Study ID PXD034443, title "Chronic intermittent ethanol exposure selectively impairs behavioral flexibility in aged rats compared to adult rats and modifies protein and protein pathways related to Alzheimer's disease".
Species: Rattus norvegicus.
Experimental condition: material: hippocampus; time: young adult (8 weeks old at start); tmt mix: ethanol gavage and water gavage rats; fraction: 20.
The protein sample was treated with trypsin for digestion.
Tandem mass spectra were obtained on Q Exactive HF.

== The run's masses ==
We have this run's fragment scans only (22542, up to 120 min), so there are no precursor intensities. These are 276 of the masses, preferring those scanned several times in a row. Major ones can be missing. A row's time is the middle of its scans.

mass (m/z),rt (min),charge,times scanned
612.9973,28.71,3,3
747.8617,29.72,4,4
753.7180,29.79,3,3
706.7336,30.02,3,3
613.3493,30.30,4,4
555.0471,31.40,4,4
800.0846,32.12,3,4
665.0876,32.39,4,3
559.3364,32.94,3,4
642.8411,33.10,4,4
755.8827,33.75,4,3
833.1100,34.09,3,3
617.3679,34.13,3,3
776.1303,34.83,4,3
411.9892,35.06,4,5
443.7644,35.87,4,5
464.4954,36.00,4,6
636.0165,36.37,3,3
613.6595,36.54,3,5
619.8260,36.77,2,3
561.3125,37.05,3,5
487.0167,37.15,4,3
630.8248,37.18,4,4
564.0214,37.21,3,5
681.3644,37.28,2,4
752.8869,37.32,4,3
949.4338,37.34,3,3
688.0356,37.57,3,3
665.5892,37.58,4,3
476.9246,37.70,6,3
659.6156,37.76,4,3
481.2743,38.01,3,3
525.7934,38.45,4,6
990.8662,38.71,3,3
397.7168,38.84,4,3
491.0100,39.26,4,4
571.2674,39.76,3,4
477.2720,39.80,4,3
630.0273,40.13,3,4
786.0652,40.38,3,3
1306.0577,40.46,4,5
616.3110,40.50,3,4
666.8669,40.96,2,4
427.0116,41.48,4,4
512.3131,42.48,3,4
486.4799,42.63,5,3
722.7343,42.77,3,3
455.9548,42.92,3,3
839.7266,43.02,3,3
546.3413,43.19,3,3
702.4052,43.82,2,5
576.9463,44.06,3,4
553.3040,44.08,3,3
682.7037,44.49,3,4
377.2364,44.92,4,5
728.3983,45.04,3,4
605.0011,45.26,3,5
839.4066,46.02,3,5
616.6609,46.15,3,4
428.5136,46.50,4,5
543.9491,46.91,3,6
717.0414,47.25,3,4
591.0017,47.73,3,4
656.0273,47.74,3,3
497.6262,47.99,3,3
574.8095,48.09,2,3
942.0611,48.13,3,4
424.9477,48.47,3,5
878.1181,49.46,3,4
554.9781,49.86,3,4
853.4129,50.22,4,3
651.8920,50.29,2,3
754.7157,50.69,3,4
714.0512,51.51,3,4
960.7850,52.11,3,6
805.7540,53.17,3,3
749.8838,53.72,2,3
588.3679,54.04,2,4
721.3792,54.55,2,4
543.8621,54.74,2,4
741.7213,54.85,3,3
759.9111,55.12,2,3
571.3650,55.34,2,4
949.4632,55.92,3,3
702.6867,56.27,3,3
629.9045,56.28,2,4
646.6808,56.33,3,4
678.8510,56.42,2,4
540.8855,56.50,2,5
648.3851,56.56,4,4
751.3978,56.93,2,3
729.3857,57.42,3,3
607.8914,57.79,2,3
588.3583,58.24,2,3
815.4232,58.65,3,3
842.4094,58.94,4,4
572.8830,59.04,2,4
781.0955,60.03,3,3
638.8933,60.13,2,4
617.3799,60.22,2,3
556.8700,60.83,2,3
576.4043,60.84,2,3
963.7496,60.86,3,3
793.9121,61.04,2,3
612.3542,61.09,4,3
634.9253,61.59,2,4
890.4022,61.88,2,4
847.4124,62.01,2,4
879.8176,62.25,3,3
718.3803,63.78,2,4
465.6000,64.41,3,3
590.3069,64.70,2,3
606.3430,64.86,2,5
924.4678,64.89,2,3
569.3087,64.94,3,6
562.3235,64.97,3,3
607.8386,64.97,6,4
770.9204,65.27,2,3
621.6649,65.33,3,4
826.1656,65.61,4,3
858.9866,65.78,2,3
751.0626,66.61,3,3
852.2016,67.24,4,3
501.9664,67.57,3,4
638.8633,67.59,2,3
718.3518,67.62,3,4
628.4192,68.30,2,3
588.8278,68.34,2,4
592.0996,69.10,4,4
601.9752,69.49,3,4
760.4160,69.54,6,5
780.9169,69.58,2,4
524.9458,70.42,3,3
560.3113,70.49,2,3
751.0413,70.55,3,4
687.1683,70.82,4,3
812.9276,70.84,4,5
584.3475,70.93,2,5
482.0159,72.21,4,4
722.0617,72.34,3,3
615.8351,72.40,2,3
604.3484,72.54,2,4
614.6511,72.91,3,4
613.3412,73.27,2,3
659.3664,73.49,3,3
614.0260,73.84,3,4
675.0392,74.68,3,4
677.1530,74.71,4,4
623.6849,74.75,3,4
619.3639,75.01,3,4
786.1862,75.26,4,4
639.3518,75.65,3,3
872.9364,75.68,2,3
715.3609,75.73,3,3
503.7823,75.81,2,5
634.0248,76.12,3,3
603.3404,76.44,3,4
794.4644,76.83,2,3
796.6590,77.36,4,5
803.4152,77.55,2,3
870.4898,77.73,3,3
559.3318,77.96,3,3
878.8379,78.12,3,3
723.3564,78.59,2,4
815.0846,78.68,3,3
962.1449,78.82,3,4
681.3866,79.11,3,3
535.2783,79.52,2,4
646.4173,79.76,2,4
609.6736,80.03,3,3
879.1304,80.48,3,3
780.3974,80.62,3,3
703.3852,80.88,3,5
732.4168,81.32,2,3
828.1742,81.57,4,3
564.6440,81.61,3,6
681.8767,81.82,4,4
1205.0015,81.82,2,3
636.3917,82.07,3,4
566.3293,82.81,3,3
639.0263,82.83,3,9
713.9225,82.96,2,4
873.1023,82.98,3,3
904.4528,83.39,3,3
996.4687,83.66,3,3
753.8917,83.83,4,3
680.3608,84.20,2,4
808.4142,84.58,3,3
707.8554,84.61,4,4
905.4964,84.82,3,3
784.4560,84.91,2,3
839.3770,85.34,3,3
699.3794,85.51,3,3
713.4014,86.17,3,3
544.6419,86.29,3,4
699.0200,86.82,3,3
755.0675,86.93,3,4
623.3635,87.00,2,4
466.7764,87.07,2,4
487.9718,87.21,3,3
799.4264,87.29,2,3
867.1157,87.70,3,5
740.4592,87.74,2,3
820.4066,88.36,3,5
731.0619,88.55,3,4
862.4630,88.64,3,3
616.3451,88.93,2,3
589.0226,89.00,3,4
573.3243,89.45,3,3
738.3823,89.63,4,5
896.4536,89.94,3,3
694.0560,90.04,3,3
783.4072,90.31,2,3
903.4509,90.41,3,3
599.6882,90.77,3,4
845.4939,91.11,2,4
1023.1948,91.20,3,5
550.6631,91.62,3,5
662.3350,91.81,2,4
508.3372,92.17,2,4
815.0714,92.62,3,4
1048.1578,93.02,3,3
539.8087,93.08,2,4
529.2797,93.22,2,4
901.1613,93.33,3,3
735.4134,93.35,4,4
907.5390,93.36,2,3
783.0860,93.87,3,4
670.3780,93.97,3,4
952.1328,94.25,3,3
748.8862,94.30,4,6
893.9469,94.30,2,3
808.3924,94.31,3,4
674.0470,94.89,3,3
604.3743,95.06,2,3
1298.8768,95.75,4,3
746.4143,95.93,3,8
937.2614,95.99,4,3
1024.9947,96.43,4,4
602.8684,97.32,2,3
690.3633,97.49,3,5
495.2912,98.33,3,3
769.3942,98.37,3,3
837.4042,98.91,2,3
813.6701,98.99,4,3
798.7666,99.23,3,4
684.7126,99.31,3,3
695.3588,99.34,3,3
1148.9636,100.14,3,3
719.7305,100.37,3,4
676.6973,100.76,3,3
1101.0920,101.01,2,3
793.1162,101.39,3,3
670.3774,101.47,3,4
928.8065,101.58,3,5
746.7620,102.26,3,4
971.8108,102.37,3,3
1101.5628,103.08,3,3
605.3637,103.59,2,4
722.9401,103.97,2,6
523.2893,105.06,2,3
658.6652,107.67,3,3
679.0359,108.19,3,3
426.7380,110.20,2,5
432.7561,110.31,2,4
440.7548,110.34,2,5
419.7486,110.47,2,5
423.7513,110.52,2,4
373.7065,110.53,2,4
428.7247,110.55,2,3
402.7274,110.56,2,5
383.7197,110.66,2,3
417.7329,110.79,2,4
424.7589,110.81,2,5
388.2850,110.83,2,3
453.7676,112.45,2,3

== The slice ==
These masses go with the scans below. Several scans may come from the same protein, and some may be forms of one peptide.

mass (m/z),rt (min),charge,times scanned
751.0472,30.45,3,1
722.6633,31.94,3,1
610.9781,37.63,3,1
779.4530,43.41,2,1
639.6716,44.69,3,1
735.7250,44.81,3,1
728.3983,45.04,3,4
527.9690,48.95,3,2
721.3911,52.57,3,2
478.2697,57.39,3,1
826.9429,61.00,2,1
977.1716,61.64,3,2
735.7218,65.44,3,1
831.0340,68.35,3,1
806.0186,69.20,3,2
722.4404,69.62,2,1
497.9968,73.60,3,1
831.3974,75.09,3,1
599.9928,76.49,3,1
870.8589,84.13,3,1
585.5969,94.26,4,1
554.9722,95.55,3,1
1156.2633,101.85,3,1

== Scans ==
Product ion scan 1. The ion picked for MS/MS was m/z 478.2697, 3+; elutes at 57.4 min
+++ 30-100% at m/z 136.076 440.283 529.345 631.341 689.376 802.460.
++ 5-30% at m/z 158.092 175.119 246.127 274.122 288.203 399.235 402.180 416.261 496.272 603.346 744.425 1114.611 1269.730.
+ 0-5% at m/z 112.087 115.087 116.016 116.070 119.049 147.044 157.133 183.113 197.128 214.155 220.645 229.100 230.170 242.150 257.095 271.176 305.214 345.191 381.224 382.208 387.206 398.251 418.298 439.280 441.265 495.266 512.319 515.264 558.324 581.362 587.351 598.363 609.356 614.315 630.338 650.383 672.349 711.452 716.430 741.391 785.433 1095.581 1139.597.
Interpreted peaks: 112.087 R-NH3 immonium | 136.076 Y immonium | 158.092 y1-NH3 | 175.119 y1 | 214.155 int(LQ-CO) | 242.150 int(LQ) | 246.127 int(LC[+57.0215]-CO) | 271.176 y2-NH3 | 274.122 int(LC[+57.0215]) | 288.203 y2 | 305.214 cleaved tag | 345.191 y5^2 | 387.206 int(LC[+57.0215]L) | 398.251 y3-H2O | 399.235 y3-NH3 | 402.180 int(C[+57.0215]LQ) | 416.261 y3 | 440.283 a1 | 512.319 y4-NH3 | 515.264 int(LC[+57.0215]LQ) | 529.345 y4 | 603.346 a2 | 631.341 b2 | 672.349 y5-NH3 | 689.376 y5 | 716.430 a3 | 744.425 b3 | 785.433 y6-NH3 | 802.460 y6
Rank 1: [+304.2071]-YYLC[+57.0215]LQLR
Chance of being right: 99%
Protein: Isoform L of Band 4.1-like protein 1 (Epb41l1, Q9WTP0-2) (or a close relative)

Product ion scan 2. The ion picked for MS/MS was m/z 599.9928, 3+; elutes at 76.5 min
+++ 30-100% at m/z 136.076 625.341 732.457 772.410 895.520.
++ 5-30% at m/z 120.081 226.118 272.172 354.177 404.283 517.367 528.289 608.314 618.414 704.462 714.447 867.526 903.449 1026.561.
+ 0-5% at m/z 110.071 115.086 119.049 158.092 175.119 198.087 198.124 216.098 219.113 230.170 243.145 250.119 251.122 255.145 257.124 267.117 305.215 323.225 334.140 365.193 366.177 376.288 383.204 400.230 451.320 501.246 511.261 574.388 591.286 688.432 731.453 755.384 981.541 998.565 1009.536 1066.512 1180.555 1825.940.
Interpreted peaks: 120.081 F immonium | 136.076 Y immonium | 158.092 y1-NH3 | 175.119 y1 | 198.087 int(TN-H2O) | 198.124 int(PQ-CO) | 216.098 int(TN) | 226.118 int(PQ) | 255.145 y2-NH3 | 257.124 int(QQ) | 272.172 y2 | 305.215 cleaved tag | 354.177 int(PQQ) | 376.288 a1 | 383.204 y3-NH3 | 400.230 y3 | 404.283 b1 | 501.246 int(FPQQ) | 511.261 y4-NH3 | 517.367 b2 | 528.289 y4 | 608.314 y5-NH3 | 618.414 b3 | 625.341 y5 | 704.462 a4 | 714.447 b4-H2O | 732.457 b4 | 755.384 y6-NH3 | 772.410 y6 | 867.526 a5 | 895.520 b5 | 903.449 y7 | 998.565 a6 | 1009.536 b6-NH3 | 1026.561 b6 | 1066.512 y8 | 1180.555 y9
Rank 1: [+304.2071]-VLTNYMFPQQPR
Chance of being right: 99%
Protein: Leucine-rich repeat-containing protein 7 (Lrrc7, P70587)

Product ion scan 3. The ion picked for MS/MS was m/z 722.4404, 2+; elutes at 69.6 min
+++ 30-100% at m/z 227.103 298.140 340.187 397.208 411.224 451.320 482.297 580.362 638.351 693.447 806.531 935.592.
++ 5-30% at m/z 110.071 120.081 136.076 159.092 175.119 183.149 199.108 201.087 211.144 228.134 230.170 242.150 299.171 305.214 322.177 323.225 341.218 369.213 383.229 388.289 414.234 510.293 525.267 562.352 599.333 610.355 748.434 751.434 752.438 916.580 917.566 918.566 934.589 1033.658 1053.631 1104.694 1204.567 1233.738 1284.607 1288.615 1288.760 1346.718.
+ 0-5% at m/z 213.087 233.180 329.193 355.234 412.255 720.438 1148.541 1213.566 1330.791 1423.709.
Interpreted peaks: 183.149 a2 | 199.108 int(PE-CO) | 201.087 int(EA) | 211.144 b2 | 227.103 int(PE) | 228.134 int(VQ) | 242.150 int(QL) | 298.140 int(PEA) | 299.171 int(AVQ) | 305.214 cleaved tag | 322.177 b3-H2O | 340.187 b3 | 341.218 int(VQL) | 355.234 int(QLI) | 383.229 a4 | 397.208 int(PEAV) | 411.224 b4 | 412.255 int(AVQL) | 451.320 y1 | 482.297 a5 | 510.293 b5 | 525.267 int(PEAVQ) | 562.352 y2-H2O | 580.362 y2 | 610.355 a6 | 638.351 b6 | 693.447 y3 | 751.434 b7 | 806.531 y4 | 916.580 y5-H2O | 917.566 y5-NH3 | 918.566 y5-NH3+i | 934.589 y5 | 1033.658 y6 | 1104.694 y7 | 1233.738 y8 | 1330.791 y9
Rank 1: LPEAVQLIEK[+304.2071]
Chance of being right: 99%
Protein: Gamma-soluble NSF attachment protein (Napg, A6IXL2)

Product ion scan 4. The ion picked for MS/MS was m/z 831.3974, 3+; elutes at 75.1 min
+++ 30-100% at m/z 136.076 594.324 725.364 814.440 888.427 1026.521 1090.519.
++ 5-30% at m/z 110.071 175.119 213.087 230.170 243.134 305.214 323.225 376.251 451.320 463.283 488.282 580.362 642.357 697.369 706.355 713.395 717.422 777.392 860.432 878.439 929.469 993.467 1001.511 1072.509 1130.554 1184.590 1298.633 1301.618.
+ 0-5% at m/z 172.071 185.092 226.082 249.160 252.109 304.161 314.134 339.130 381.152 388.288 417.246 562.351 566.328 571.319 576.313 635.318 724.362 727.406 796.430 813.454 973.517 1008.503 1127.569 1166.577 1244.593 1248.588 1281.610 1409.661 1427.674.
Interpreted peaks: 136.076 Y immonium | 172.071 int(NG) | 175.119 y1 | 185.092 int(PD-CO) | 213.087 int(PD) | 243.134 int(LE) | 304.161 y2 | 305.214 cleaved tag | 314.134 int(TPD) | 376.251 b1 | 417.246 y3 | 463.283 b2 | 488.282 y4 | 566.328 a3 | 571.319 y5-CH4SO | 576.313 b3-H2O | 594.324 b3 | 635.318 y5 | 642.357 y6-CH4SO | 697.369 a4 | 706.355 y6 | 713.395 y7-CH4SO | 725.364 b4 | 777.392 y7 | 814.440 y8-CH4SO | 860.432 y8-H2O | 878.439 y8 | 888.427 b5 | 929.469 y9-CH4SO | 973.517 a6 | 993.467 y9 | 1001.511 b6 | 1026.521 y10-CH4SO | 1072.509 y10-H2O | 1090.519 y10 | 1127.569 y11-CH4SO | 1130.554 b7 | 1184.590 y12-CH4SO | 1244.593 b8 | 1248.588 y12 | 1298.633 y13-CH4SO | 1301.618 b9 | 1427.674 y14-CH4SO
Rank 1: [+304.2071]-ASMMYLENGTPDTAAM[+15.9949]ALER
Chance of being right: 99%
Protein: Gamma-soluble NSF attachment protein (Napg, A6IXL2)

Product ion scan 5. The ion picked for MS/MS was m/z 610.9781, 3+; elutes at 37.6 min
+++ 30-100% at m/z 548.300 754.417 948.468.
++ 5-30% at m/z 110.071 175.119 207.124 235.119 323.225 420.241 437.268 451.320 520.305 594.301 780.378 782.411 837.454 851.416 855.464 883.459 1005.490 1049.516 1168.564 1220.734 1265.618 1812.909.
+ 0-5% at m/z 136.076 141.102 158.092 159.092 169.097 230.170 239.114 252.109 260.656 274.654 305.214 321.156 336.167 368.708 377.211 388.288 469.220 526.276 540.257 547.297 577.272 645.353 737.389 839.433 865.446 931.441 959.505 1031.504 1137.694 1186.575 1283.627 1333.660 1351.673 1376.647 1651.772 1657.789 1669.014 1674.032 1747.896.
Interpreted peaks: 110.071 H immonium | 136.076 Y immonium | 141.102 int(PA-CO) | 158.092 y1-NH3 | 159.092 W immonium | 169.097 int(PA) | 175.119 y1 | 207.124 int(PH-CO) | 235.119 int(PH) | 239.114 int(HT) | 305.214 cleaved tag | 321.156 y2-NH3 | 336.167 int(PHT) | 420.241 b1 | 469.220 int(PAWN) | 520.305 a2 | 526.276 b7^2 | 540.257 int(PAWNA) | 548.300 b2 | 577.272 y5-NH3 | 594.301 y5 | 645.353 b3 | 754.417 a4 | 780.378 y6 | 782.411 b4 | 851.416 y7 | 855.464 a5 | 865.446 b5-H2O | 883.459 b5 | 931.441 y8-NH3 | 948.468 y8 | 1031.504 y9-H2O | 1049.516 y9 | 1168.564 y10-H2O | 1186.575 y10 | 1265.618 y11-H2O | 1283.627 y11 | 1333.660 b9-H2O | 1351.673 b9
Rank 1: [+304.2071]-DQPHTPAWNAAYR
Chance of being right: 99%
Protein: Cadherin-2 (Cdh2, Q9Z1Y3)

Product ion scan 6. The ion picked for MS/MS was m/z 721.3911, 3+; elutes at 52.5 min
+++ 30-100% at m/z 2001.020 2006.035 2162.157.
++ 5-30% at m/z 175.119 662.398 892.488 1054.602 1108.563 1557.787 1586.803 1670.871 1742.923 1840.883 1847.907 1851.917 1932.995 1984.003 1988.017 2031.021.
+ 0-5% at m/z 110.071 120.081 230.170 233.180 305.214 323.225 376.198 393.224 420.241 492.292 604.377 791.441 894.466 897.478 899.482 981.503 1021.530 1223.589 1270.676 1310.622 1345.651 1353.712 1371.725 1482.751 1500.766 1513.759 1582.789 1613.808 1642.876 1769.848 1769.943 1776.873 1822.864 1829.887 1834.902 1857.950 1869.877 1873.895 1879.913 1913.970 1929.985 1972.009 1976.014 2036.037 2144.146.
Interpreted peaks: 120.081 F immonium | 175.119 y1 | 305.214 cleaved tag | 376.198 y3-NH3 | 393.224 y3 | 420.241 b1 | 492.292 y4 | 662.398 y6 | 791.441 y7 | 892.488 y8 | 1021.530 y9 | 1054.602 b4 | 1108.563 y10 | 1223.589 y11 | 1270.676 b6 | 1310.622 y12 | 1353.712 b7-H2O | 1371.725 b7 | 1482.751 b8-H2O | 1500.766 b8 | 1557.787 b9 | 1642.876 a10 | 1670.871 b10 | 1742.923 y13 | 1769.943 b11 | 2162.157 precursor
Rank 1: [+304.2071]-DK[+304.2071]SDSETEGLVFAR
Chance of being right: 99%
Protein: Isoform L of Band 4.1-like protein 1 (Epb41l1, Q9WTP0-2) (or a close relative)

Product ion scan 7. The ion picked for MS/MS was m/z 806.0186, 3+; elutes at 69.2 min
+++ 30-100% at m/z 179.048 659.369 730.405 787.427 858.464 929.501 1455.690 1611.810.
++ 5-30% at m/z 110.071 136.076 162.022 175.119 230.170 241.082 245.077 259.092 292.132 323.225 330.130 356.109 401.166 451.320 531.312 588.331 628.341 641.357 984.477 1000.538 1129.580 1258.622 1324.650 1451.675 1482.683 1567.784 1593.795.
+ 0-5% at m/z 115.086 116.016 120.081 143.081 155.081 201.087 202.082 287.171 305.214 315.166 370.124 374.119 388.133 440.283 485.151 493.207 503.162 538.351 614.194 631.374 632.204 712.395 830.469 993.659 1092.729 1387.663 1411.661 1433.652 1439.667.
Interpreted peaks: 115.086 int(AA-CO) | 136.076 Y immonium | 143.081 int(AA) | 179.048 y1 | 201.087 int(AE) | 202.082 int(SGG) | 241.082 int(EE-H2O) | 245.077 int(ED) | 259.092 int(EE) | 292.132 y2 | 305.214 cleaved tag | 315.166 int(SGGL) | 330.130 int(AEE) | 356.109 int(EED-H2O) | 370.124 int(EEE-H2O) | 374.119 int(EED) | 388.133 int(EEE) | 401.166 int(AAEE) | 493.207 y5 | 503.162 int(EEED) | 531.312 b2 | 588.331 b3 | 631.374 a4 | 641.357 b4-H2O | 659.369 b4 | 712.395 b5-H2O | 730.405 b5 | 787.427 b6 | 830.469 a7 | 858.464 b7 | 929.501 b8 | 1000.538 b9 | 1129.580 b10 | 1258.622 b11 | 1387.663 b12
Rank 1: [+304.2071]-PEGAAGAAAEEEEDEYSGGLC[+57.0215]
Chance of being right: 99%
Protein: Gamma-soluble NSF attachment protein (Napg, A6IXL2)

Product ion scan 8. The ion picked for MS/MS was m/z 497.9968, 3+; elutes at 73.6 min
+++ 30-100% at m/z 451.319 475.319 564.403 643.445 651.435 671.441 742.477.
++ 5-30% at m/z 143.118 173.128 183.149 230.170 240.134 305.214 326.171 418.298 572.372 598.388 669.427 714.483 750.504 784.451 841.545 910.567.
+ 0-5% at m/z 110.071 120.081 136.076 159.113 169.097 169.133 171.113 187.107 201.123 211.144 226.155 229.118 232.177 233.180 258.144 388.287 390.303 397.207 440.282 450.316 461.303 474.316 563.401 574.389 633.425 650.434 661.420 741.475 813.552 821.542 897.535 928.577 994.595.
Interpreted peaks: 143.118 int(VA-CO) | 159.113 int(VS-CO) | 169.097 int(VS-H2O) | 171.113 int(VA) | 173.128 int(SI-CO) | 187.107 int(VS) | 201.123 int(SI) | 240.134 int(AVS-H2O) | 258.144 int(AVS) | 305.214 cleaved tag | 390.303 a1 | 418.298 b1 | 451.319 y1 | 475.319 b2 | 564.403 y2 | 572.372 b3 | 633.425 y3-H2O | 643.445 a4 | 651.435 y3 | 671.441 b4 | 714.483 a5 | 742.477 b5 | 750.504 y4 | 813.552 a6 | 821.542 y5 | 841.545 b6 | 910.567 b7-H2O | 928.577 b7
Rank 1: [+304.2071]-LGPVAVSIK[+304.2071]
Chance of being right: 99%
Protein: Signal-induced proliferation-associated 1 like 3 (Sipa1l3, F1LYG2)

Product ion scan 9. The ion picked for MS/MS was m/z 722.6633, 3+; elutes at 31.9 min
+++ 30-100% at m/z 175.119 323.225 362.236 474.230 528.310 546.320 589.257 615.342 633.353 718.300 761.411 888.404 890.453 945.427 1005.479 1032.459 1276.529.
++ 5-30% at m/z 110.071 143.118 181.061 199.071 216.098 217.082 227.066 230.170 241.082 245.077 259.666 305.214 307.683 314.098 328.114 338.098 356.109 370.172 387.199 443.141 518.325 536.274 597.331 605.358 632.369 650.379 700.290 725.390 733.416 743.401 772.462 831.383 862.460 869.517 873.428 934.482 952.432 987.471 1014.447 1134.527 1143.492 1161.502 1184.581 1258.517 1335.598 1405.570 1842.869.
Interpreted peaks: 175.119 y1 | 199.071 int(ES-H2O) | 216.098 int(SQ) | 217.082 int(ES) | 227.066 int(ED-H2O) | 245.077 int(ED) | 305.214 cleaved tag | 362.236 b1 | 370.172 y3-NH3 | 387.199 y3 | 474.230 y4 | 518.325 a3 | 528.310 b3-H2O | 546.320 b3 | 589.257 y5 | 605.358 a4 | 615.342 b4-H2O | 633.353 b4 | 700.290 y6-H2O | 718.300 y6 | 733.416 a5 | 743.401 b5-H2O | 761.411 b5 | 831.383 y7 | 862.460 a6 | 873.428 b6-NH3 | 888.404 y8 | 890.453 b6 | 945.427 y9 | 987.471 b7-H2O | 1005.479 b7 | 1014.447 y10-H2O | 1032.459 y10 | 1134.527 b8 | 1143.492 y11-H2O | 1161.502 y11 | 1258.517 y12-H2O | 1276.529 y12 | 1335.598 b11 | 1405.570 y13
Rank 1: [+304.2071]-GPSSQEDESGGIEDSPDR
Chance of being right: 99%
Protein: Isoform L of Band 4.1-like protein 1 (Epb41l1, Q9WTP0-2) (or a close relative)

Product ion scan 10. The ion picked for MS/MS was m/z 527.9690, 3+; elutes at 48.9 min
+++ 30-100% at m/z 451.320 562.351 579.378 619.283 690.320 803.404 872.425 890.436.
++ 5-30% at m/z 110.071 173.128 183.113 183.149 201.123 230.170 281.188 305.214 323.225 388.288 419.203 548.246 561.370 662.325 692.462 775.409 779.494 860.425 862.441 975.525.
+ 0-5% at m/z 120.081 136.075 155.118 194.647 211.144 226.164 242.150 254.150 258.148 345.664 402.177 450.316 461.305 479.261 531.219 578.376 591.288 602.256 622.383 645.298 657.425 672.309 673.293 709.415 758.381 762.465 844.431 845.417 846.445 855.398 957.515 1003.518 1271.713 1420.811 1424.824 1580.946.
Interpreted peaks: 120.081 F immonium | 173.128 int(LS-CO) | 183.113 int(LS-H2O) | 201.123 int(LS) | 226.164 y1^2 | 242.150 int(IQ) | 305.214 cleaved tag | 345.664 b6^2 | 402.177 b3-NH3 | 419.203 b3 | 451.320 y1 | 531.219 b4-NH3 | 548.246 b4 | 561.370 y2-H2O | 562.351 y2-NH3 | 579.378 y2 | 591.288 a5 | 602.256 b5-NH3 | 619.283 b5 | 662.325 a6 | 672.309 b6-H2O | 673.293 b6-NH3 | 690.320 b6 | 692.462 y3 | 762.465 y4-NH3 | 775.409 a7 | 779.494 y4 | 803.404 b7 | 862.441 a8 | 872.425 b8-H2O | 890.436 b8 | 975.525 a9 | 1003.518 b9
Rank 1: RFDEAALSIQK[+304.2071]
Chance of being right: 99%
Protein: Gamma-soluble NSF attachment protein (Napg, A6IXL2)

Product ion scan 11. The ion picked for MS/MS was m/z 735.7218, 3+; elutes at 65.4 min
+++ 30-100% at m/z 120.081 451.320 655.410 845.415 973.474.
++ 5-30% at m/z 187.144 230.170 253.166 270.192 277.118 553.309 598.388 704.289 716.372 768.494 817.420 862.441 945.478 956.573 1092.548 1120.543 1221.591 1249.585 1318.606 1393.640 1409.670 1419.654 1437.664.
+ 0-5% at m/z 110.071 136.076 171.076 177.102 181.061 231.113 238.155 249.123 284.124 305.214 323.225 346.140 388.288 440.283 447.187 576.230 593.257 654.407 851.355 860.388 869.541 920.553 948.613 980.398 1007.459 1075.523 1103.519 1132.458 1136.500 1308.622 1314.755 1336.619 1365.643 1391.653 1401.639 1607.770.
Interpreted peaks: 120.081 F immonium | 136.076 Y immonium | 249.123 int(FE-CO) | 253.166 b2-NH3 | 270.192 b2 | 277.118 int(FE) | 284.124 int(PGE) | 305.214 cleaved tag | 447.187 int(PGEY) | 451.320 y1 | 553.309 b5 | 576.230 int(PGEYE) | 598.388 y2 | 655.410 y3 | 704.289 int(PGEYEQ) | 716.372 b6 | 768.494 y4 | 817.420 a7 | 845.415 b7 | 869.541 y5 | 945.478 a8 | 956.573 y6 | 973.474 b8 | 1092.548 a9 | 1103.519 b9-NH3 | 1120.543 b9 | 1221.591 a10 | 1249.585 b10 | 1308.622 a11 | 1318.606 b11-H2O | 1336.619 b11 | 1409.670 a12 | 1419.654 b12-H2O | 1437.664 b12 | 1607.770 b14
Rank 1: IRPGEYEQFESTIGFK[+304.2071]
Chance of being right: 99%
Protein: Isoform L of Band 4.1-like protein 1 (Epb41l1, Q9WTP0-2) (or a close relative)

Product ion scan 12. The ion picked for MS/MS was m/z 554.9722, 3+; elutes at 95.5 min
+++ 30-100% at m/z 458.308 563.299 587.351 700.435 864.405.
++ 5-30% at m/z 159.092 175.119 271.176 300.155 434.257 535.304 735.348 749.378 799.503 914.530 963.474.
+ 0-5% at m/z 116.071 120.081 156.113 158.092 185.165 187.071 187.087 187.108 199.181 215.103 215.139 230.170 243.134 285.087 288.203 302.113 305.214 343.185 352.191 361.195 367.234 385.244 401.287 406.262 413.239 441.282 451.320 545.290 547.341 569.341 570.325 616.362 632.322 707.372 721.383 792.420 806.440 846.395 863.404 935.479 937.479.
Interpreted peaks: 158.092 y1-NH3 | 159.092 W immonium | 175.119 y1 | 187.071 int(EG) | 187.108 int(DV-CO) | 215.103 int(DV) | 215.139 int(IE-CO) | 243.134 int(IE) | 271.176 y2-NH3 | 288.203 y2 | 300.155 int(IEG) | 302.113 int(WD) | 305.214 cleaved tag | 401.287 y3 | 406.262 a1 | 413.239 int(IEGL) | 434.257 b1 | 441.282 y4-NH3 | 458.308 y4 | 535.304 a2 | 545.290 b2-H2O | 563.299 b2 | 569.341 y5-H2O | 570.325 y5-NH3 | 587.351 y5 | 700.435 y6 | 721.383 a3 | 749.378 b3 | 799.503 y7 | 846.395 b4-H2O | 864.405 b4 | 914.530 y8 | 935.479 a5 | 963.474 b5
Rank 1: [+304.2071]-EEWDVIEGLIR
Chance of being right: 99%
Protein: 2,4-dienoyl-CoA reductase [(3E)-enoyl-CoA-producing], mitochondrial (Decr1, Q64591)

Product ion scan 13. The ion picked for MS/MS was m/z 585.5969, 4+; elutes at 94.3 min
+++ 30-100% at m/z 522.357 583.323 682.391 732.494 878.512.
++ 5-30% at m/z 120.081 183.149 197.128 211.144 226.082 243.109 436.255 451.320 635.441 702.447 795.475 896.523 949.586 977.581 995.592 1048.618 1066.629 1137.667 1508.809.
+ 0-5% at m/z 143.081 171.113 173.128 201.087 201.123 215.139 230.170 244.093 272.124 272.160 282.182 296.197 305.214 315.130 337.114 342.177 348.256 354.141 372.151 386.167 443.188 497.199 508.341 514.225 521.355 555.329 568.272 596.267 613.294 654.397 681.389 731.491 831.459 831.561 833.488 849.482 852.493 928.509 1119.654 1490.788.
Interpreted peaks: 120.081 F immonium | 143.081 int(AA) | 171.113 int(VA) | 173.128 int(TV-CO) | 183.149 int(PL-CO) | 197.128 int(VP) | 201.087 int(AE) | 201.123 int(TV) | 211.144 int(PL) | 215.139 int(LT) | 226.082 int(EN-H2O) | 243.109 int(NQ) | 244.093 int(EN) | 272.124 int(AAE) | 272.160 int(TVA) | 282.182 int(PLA) | 305.214 cleaved tag | 315.130 int(AEN) | 342.177 int(NQV) | 354.141 int(ENQ-H2O) | 372.151 int(ENQ) | 386.167 int(AAEN) | 436.255 b1 | 443.188 int(AENQ) | 451.320 y1 | 522.357 y2 | 555.329 a2 | 583.323 b2 | 635.441 y3 | 654.397 a3 | 682.391 b3 | 732.494 y4 | 795.475 b4 | 831.561 y5 | 878.512 b5-H2O | 896.523 b5 | 977.581 b6-H2O | 995.592 b6 | 1048.618 b7-H2O | 1066.629 b7 | 1119.654 b8-H2O | 1137.667 b8 | 1490.788 b11-H2O | 1508.809 b11
Rank 1: [+304.2071]-MFVLTVAAENQVPLAK[+304.2071]
Chance of being right: 99%
Protein: Cadherin-2 (Cdh2, Q9Z1Y3)

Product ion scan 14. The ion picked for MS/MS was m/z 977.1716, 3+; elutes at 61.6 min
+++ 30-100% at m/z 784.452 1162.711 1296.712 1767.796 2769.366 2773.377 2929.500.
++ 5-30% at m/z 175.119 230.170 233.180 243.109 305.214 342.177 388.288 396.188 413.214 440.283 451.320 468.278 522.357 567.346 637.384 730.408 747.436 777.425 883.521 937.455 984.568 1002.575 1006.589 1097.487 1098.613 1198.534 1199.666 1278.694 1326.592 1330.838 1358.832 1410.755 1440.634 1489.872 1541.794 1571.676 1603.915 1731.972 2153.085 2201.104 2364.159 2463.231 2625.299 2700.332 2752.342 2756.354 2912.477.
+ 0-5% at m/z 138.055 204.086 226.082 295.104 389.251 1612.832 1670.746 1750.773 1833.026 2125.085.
Interpreted peaks: 175.119 y1 | 305.214 cleaved tag | 389.251 y3 | 440.283 a1 | 468.278 b1 | 567.346 b2 | 730.408 b3 | 777.425 y6 | 937.455 y7 | 1097.487 y8 | 1162.711 b4 | 1198.534 y9 | 1326.592 y10 | 1330.838 a6 | 1358.832 b6 | 1440.634 y11 | 1489.872 b7 | 1571.676 y12 | 1603.915 b8 | 1670.746 y13 | 1731.972 b9 | 1750.773 y14-NH3 | 1767.796 y14 | 1833.026 b10 | 2125.085 a12 | 2153.085 b12 | 2625.299 b16-NH3 | 2929.500 precursor
Rank 1: [+304.2071]-YVYK[+304.2071]PVMNQTC[+57.0215]C[+57.0215]PQYTIR
Chance of being right: 99%
Protein: Arginyl-tRNA--protein transferase 1 (Ate1, A0A8I6AL43)

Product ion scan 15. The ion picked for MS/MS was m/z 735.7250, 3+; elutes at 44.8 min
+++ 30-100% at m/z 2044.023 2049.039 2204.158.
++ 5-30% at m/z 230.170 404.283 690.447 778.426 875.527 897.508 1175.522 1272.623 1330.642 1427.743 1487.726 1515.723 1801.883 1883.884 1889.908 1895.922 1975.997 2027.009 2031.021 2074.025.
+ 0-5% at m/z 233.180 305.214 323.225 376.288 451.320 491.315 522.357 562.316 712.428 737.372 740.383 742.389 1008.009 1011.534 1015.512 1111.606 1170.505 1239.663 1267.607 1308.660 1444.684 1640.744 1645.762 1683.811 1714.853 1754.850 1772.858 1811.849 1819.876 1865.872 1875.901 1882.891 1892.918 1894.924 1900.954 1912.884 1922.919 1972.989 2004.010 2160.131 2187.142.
Interpreted peaks: 305.214 cleaved tag | 376.288 a1 | 404.283 b1 | 451.320 y1 | 491.315 b2 | 522.357 y2 | 690.447 y4 | 778.426 b5 | 875.527 y7 | 1111.606 y9 | 1239.663 y10 | 1330.642 b10 | 1427.743 y12 | 1444.684 b12 | 1487.726 a13 | 1515.723 b13 | 1683.811 b15 | 1714.853 y15 | 1754.850 b16 | 1801.883 y16
Rank 1: [+304.2071]-VSTADSTQVDGGAPAAK[+304.2071] + a sodium ion in place of a proton (+21.982 Da) (site open)
Chance of being right: 90%
Protein: Isoform L of Band 4.1-like protein 1 (Epb41l1, Q9WTP0-2) (or a close relative)

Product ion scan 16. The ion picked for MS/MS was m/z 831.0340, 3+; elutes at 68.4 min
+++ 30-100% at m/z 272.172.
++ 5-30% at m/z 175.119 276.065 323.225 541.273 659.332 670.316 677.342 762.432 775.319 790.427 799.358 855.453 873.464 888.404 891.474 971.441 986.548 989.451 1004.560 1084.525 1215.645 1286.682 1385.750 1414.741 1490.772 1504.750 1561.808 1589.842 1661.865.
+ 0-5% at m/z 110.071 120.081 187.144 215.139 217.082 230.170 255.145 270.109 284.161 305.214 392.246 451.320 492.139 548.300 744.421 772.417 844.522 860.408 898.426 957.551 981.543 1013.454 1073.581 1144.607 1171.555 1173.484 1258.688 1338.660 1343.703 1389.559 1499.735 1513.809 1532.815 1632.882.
Interpreted peaks: 175.119 y1 | 187.144 int(IT-CO) | 215.139 int(IT) | 217.082 int(SE) | 255.145 y2-NH3 | 270.109 int(PGD) | 272.172 y2 | 276.065 int(C[+57.0215]D) | 305.214 cleaved tag | 392.246 b1 | 492.139 int(SEC[+57.0215]D) | 541.273 y5 | 548.300 b3-H3PO4 | 670.316 y6 | 677.342 b4-H3PO4 | 775.319 b4 | 790.427 b5-H3PO4 | 799.358 y7 | 860.408 a5 | 888.404 b5 | 891.474 b6-H3PO4 | 898.426 y8 | 971.441 b6-H2O | 989.451 b6 | 1004.560 b7-H3PO4 | 1013.454 y9 | 1084.525 b7-H2O | 1171.555 b8-H2O | 1173.484 y10 | 1389.559 y12
Rank 1: [+304.2071]-SS[+79.9663]SEITLSEC[+57.0215]DVEEPGDPR
Chance of being right: 55%
Other possibilities: [+304.2071]-SSS[+79.9663]EITLSEC[+57.0215]DVEEPGDPR, 45%
Protein: Signal-induced proliferation-associated 1 like 3 (Sipa1l3, F1LYG2)

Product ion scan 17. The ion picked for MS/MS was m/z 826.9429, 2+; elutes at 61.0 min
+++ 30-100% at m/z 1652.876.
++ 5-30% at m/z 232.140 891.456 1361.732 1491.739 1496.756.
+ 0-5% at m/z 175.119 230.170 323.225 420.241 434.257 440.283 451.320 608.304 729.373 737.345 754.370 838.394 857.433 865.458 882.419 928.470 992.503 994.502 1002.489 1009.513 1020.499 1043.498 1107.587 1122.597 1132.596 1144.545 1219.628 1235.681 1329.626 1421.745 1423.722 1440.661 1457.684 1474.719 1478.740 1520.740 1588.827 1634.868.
Interpreted peaks: 175.119 y1 | 232.140 y2 | 434.257 b1 | 865.458 b6 | 1009.513 b8 | 1122.597 b9 | 1132.596 y12 | 1219.628 y13 | 1235.681 b10 | 1421.745 b12 | 1652.876 precursor
Rank 1: [+304.2071]-ESGSSLSGILADGR
Chance of being right: 90%
Protein: Isoform L of Band 4.1-like protein 1 (Epb41l1, Q9WTP0-2) (or a close relative)

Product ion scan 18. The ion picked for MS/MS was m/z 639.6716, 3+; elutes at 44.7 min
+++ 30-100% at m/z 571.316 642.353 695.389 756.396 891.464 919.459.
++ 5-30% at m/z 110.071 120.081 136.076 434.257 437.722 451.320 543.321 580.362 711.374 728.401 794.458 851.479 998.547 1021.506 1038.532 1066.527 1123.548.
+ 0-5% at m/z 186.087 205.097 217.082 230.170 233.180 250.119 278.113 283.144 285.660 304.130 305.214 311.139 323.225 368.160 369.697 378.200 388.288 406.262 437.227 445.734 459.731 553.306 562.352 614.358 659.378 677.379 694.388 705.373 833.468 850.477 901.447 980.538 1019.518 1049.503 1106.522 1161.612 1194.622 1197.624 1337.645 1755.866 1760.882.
Interpreted peaks: 110.071 H immonium | 120.081 F immonium | 136.076 Y immonium | 186.087 int(AN) | 205.097 int(FG) | 250.119 int(NY-CO) | 278.113 int(NY) | 283.144 int(YF-CO) | 305.214 cleaved tag | 311.139 int(YF) | 368.160 int(YFG) | 369.697 b4-H2O^2 | 406.262 a1 | 434.257 b1 | 451.320 y1 | 543.321 a2 | 553.306 b2-H2O | 562.352 y2-H2O | 571.316 b2 | 580.362 y2 | 614.358 a3 | 642.353 b3 | 677.379 y3-H2O | 695.389 y3 | 728.401 a4 | 756.396 b4 | 794.458 y4 | 833.468 y5-H2O | 851.479 y5 | 891.464 a5 | 901.447 b5-H2O | 919.459 b5 | 980.538 y6-H2O | 998.547 y6 | 1038.532 a6 | 1049.503 b6-NH3 | 1066.527 b6 | 1106.522 b7-NH3 | 1123.548 b7 | 1161.612 y7 | 1337.645 b9
Rank 1: [+304.2071]-EHANYFGVDEK[+304.2071]
Chance of being right: 99%
Protein: Signal-induced proliferation-associated 1 like 3 (Sipa1l3, F1LYG2)

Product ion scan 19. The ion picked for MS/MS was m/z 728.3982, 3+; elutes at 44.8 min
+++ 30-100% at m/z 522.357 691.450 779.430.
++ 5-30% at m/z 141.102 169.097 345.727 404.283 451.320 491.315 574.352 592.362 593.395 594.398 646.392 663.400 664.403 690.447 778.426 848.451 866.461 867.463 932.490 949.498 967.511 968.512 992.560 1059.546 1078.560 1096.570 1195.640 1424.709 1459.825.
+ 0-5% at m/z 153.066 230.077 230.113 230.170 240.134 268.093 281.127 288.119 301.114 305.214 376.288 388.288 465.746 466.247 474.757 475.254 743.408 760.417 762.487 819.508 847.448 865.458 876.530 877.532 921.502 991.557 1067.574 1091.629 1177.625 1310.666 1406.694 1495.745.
Relative to scan 15, this peptide measures about 21.98 Da lighter. Shared peaks include scan 15's b1, b2, b5, y1, y2 and y4.
Interpreted peaks: 230.077 int(DGG) | 240.134 int(APA) | 288.119 int(TAD) | 301.114 int(DGGA) | 305.214 cleaved tag | 345.727 y4^2 | 376.288 a1 | 404.283 b1 | 451.320 y1 | 491.315 b2 | 522.357 y2 | 574.352 b3-H2O | 592.362 b3 | 593.395 y3 | 663.400 b4 | 690.447 y4 | 760.417 b5-H2O | 778.426 b5 | 847.448 b6-H2O | 865.458 b6
Rank 1: [+304.2071]-VSTADSTQVDGGAPAAK[+304.2071]
Chance of being right: 99%
Protein: Isoform L of Band 4.1-like protein 1 (Epb41l1, Q9WTP0-2) (or a close relative)

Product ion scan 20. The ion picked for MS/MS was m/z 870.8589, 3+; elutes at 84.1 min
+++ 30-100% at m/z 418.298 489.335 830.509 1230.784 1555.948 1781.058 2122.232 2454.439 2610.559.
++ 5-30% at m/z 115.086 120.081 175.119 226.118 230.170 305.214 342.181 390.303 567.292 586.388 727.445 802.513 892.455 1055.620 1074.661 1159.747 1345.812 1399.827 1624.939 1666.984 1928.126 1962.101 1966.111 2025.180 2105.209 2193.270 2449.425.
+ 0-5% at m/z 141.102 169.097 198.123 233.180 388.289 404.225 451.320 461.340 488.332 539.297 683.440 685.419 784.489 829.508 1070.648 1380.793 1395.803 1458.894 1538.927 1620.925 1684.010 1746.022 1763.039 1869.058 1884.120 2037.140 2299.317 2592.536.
Interpreted peaks: 120.081 F immonium | 141.102 int(AP-CO) | 169.097 int(AP) | 175.119 y1 | 198.123 int(PQ-CO) | 226.118 int(PQ) | 305.214 cleaved tag | 342.181 int(PPF) | 390.303 a1 | 404.225 y3 | 418.298 b1 | 461.340 a2 | 489.335 b2 | 567.292 int(PPFPQ) | 586.388 b3 | 683.440 b4 | 727.445 y6 | 802.513 a5 | 829.508 int(PLDAK[+304.2071]) | 830.509 b5 | 1055.620 b7 | 1159.747 y7 | 1230.784 y8 | 1345.812 y9 | 1380.793 b10 | 1458.894 y10 | 1538.927 y11-NH3 | 1555.948 y11 | 1666.984 y12-NH3 | 1684.010 y12 | 1763.039 y13-H2O | 1781.058 y13 | 1884.120 b12 | 1928.126 y14 | 2025.180 y15 | 2105.209 y16-NH3 | 2122.232 y16 | 2193.270 y17 | 2610.559 precursor
Rank 1: [+304.2071]-IAPPFPQPLDAK[+304.2071]PLLTQR
Chance of being right: 99%
Protein: Leucine-rich repeat-containing protein 7 (Lrrc7, P70587)

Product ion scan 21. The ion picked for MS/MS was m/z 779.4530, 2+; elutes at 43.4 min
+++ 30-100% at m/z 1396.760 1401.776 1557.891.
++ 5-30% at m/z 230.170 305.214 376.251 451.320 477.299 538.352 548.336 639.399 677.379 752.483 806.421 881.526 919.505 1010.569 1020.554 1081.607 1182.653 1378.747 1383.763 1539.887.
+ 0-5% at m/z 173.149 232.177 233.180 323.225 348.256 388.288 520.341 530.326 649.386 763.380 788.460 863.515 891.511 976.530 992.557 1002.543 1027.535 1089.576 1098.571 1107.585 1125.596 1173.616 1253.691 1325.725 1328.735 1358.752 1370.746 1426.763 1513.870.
Interpreted peaks: 305.214 cleaved tag | 348.256 a1 | 376.251 b1 | 451.320 y1 | 477.299 b2 | 520.341 a3 | 530.326 b3-H2O | 538.352 y2 | 548.336 b3 | 639.399 y3 | 649.386 a4 | 677.379 b4 | 752.483 y4 | 806.421 b5 | 863.515 y5-H2O | 881.526 y5 | 891.511 a6 | 919.505 b6 | 992.557 y6-H2O | 1002.543 b7-H2O | 1010.569 y6 | 1020.554 b7 | 1081.607 y7 | 1089.576 b8-H2O | 1107.585 b8 | 1182.653 y8 | 1557.891 precursor
Rank 1: [+304.2071]-ATAEEITSK[+304.2071]
Chance of being right: 99%
Protein: 2,4-dienoyl-CoA reductase [(3E)-enoyl-CoA-producing], mitochondrial (Decr1, Q64591)

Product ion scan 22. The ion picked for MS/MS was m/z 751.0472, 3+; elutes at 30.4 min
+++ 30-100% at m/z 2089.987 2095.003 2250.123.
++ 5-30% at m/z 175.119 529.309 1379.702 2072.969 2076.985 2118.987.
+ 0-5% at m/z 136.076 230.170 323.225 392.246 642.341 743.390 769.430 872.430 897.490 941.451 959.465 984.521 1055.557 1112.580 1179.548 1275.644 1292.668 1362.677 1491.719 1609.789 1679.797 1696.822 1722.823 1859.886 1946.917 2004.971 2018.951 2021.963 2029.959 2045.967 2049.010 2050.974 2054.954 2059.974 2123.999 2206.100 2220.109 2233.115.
Interpreted peaks: 136.076 Y immonium | 175.119 y1 | 392.246 b1 | 529.309 y5 | 642.341 b3 | 743.390 b4 | 769.430 y7-NH3 | 872.430 b5 | 897.490 y8-NH3 | 941.451 b6-H2O | 959.465 b6 | 984.521 y9-NH3 | 1055.557 y10-NH3 | 1112.580 y11-NH3 | 1179.548 b8 | 1275.644 y12-NH3 | 1292.668 y12 | 1362.677 y13-NH3 | 1379.702 y13 | 1491.719 y14-NH3 | 1609.789 y15 | 1679.797 y16-NH3 | 1696.822 y16 | 1722.823 b13 | 1859.886 y17 | 2059.974 b17-NH3
Rank 1: [+304.2071]-SYSTESYGASQTRPVSAR
Chance of being right: 99%
Protein: Leucine-rich repeat-containing protein 7 (Lrrc7, P70587)

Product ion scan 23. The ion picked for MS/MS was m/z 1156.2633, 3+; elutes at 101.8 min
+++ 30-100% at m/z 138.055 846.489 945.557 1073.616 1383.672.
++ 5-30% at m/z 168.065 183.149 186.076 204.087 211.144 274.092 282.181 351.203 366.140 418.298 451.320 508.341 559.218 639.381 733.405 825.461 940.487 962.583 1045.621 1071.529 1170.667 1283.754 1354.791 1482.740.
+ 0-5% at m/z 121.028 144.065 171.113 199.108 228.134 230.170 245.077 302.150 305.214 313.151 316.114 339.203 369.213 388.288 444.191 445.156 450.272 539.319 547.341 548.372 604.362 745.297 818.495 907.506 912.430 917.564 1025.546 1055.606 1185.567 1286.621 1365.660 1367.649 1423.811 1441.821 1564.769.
Interpreted peaks: 171.113 int(VA) | 183.149 int(PL-CO) | 199.108 int(PT) | 211.144 int(PL) | 228.134 int(VQ) | 245.077 int(ED) | 282.181 int(PLA) | 305.214 cleaved tag | 313.151 int(PTN) | 316.114 int(EGE) | 339.203 int(QPL) | 369.213 int(PLAS) | 418.298 b1 | 444.191 int(PTNM) | 445.156 int(AEDE) | 451.320 y1 | 508.341 y2 | 539.319 int(PLASVA) | 547.341 b2 | 559.218 int(PTNMD) | 604.362 b3 | 639.381 y3 | 733.405 b4 | 745.297 int(PTNMDW) | 818.495 a5 | 825.461 y4 | 846.489 b5 | 917.564 a6 | 940.487 y5 | 945.557 b6 | 1045.621 a7 | 1055.606 b7-H2O | 1071.529 y6 | 1073.616 b7 | 1170.667 b8 | 1185.567 y7 | 1283.754 b9 | 1286.621 y8 | 1354.791 b10 | 1365.660 y9-H2O | 1383.672 y9 | 1423.811 b11-H2O | 1441.821 b11 | 1482.740 y10
Rank 1: [+304.2071]-LEGELVQPLASVAEDEVPTNMDWMGK[+304.2071]
Chance of being right: 99%
Protein: Isoform L of Band 4.1-like protein 1 (Epb41l1, Q9WTP0-2) (or a close relative)

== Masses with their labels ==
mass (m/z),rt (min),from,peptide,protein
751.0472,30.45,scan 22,[+304.2071]-SYSTESYGASQTRPVSAR,Lrrc7
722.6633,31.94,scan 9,[+304.2071]-GPSSQEDESGGIEDSPDR,Epb41l1 (or a close relative)
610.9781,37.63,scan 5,[+304.2071]-DQPHTPAWNAAYR,Cdh2
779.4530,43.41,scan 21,[+304.2071]-ATAEEITSK[+304.2071],Decr1
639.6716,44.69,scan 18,[+304.2071]-EHANYFGVDEK[+304.2071],Sipa1l3
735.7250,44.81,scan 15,"[+304.2071]-VSTADSTQVDGGAPAAK[+304.2071] plus a sodium ion in place of a proton (+21.982 Da), site not determined",Epb41l1 (or a close relative)
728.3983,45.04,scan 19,[+304.2071]-VSTADSTQVDGGAPAAK[+304.2071],Epb41l1 (or a close relative)
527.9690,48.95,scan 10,RFDEAALSIQK[+304.2071],Napg
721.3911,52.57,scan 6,[+304.2071]-DK[+304.2071]SDSETEGLVFAR,Epb41l1 (or a close relative)
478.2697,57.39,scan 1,[+304.2071]-YYLC[+57.0215]LQLR,Epb41l1 (or a close relative)
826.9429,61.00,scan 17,[+304.2071]-ESGSSLSGILADGR,Epb41l1 (or a close relative)
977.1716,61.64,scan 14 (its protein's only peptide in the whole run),[+304.2071]-YVYK[+304.2071]PVMNQTC[+57.0215]C[+57.0215]PQYTIR,Ate1 (rests on one peptide)
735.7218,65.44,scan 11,IRPGEYEQFESTIGFK[+304.2071],Epb41l1 (or a close relative)
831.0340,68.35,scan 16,[+304.2071]-SS[+79.9663]SEITLSEC[+57.0215]DVEEPGDPR (site uncertain),Sipa1l3
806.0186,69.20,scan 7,[+304.2071]-PEGAAGAAAEEEEDEYSGGLC[+57.0215],Napg
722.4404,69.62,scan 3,LPEAVQLIEK[+304.2071],Napg
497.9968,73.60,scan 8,[+304.2071]-LGPVAVSIK[+304.2071],Sipa1l3
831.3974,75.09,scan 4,[+304.2071]-ASMMYLENGTPDTAAM[+15.9949]ALER,Napg
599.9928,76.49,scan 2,[+304.2071]-VLTNYMFPQQPR,Lrrc7
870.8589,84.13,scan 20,[+304.2071]-IAPPFPQPLDAK[+304.2071]PLLTQR,Lrrc7
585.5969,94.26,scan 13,[+304.2071]-MFVLTVAAENQVPLAK[+304.2071],Cdh2
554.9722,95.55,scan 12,[+304.2071]-EEWDVIEGLIR,Decr1
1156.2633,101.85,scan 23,[+304.2071]-LEGELVQPLASVAEDEVPTNMDWMGK[+304.2071],Epb41l1 (or a close relative)

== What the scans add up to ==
- Scans 1, 6, 9, 11, 15, 17, 19 and 23: 7 peptides of Isoform L of Band 4.1-like protein 1 (Epb41l1, Q9WTP0-2). These scans cover residues 190-197, 338-353, 619-632, 886-911, 1318-1331, 1335-1352 and 1392-1408 of its 1551 residues. Each could also come from a close relative.
- Scans 2, 20 and 22: 3 peptides of Leucine-rich repeat-containing protein 7 (Lrrc7, P70587). These scans cover residues 421-432, 726-743 and 1204-1221 of its 1490 residues.
- Scans 3, 4, 7 and 10: 4 peptides of Gamma-soluble NSF attachment protein (Napg, A6IXL2). These scans cover residues 91-120, 169-179 and 292-312 of its 312 residues.
- Scans 5 and 13: 2 peptides of Cadherin-2 (Cdh2, Q9Z1Y3). These scans cover residues 409-421 and 457-472 of its 906 residues.
- Scans 8, 16 and 18: 3 peptides of Signal-induced proliferation-associated 1 like 3 (Sipa1l3, F1LYG2). These scans cover residues 164-182 and 506-525 of its 1776 residues.
- Scans 12 and 21: 2 peptides of 2,4-dienoyl-CoA reductase [(3E)-enoyl-CoA-producing], mitochondrial (Decr1, Q64591). These scans cover residues 98-106 and 320-330 of its 335 residues.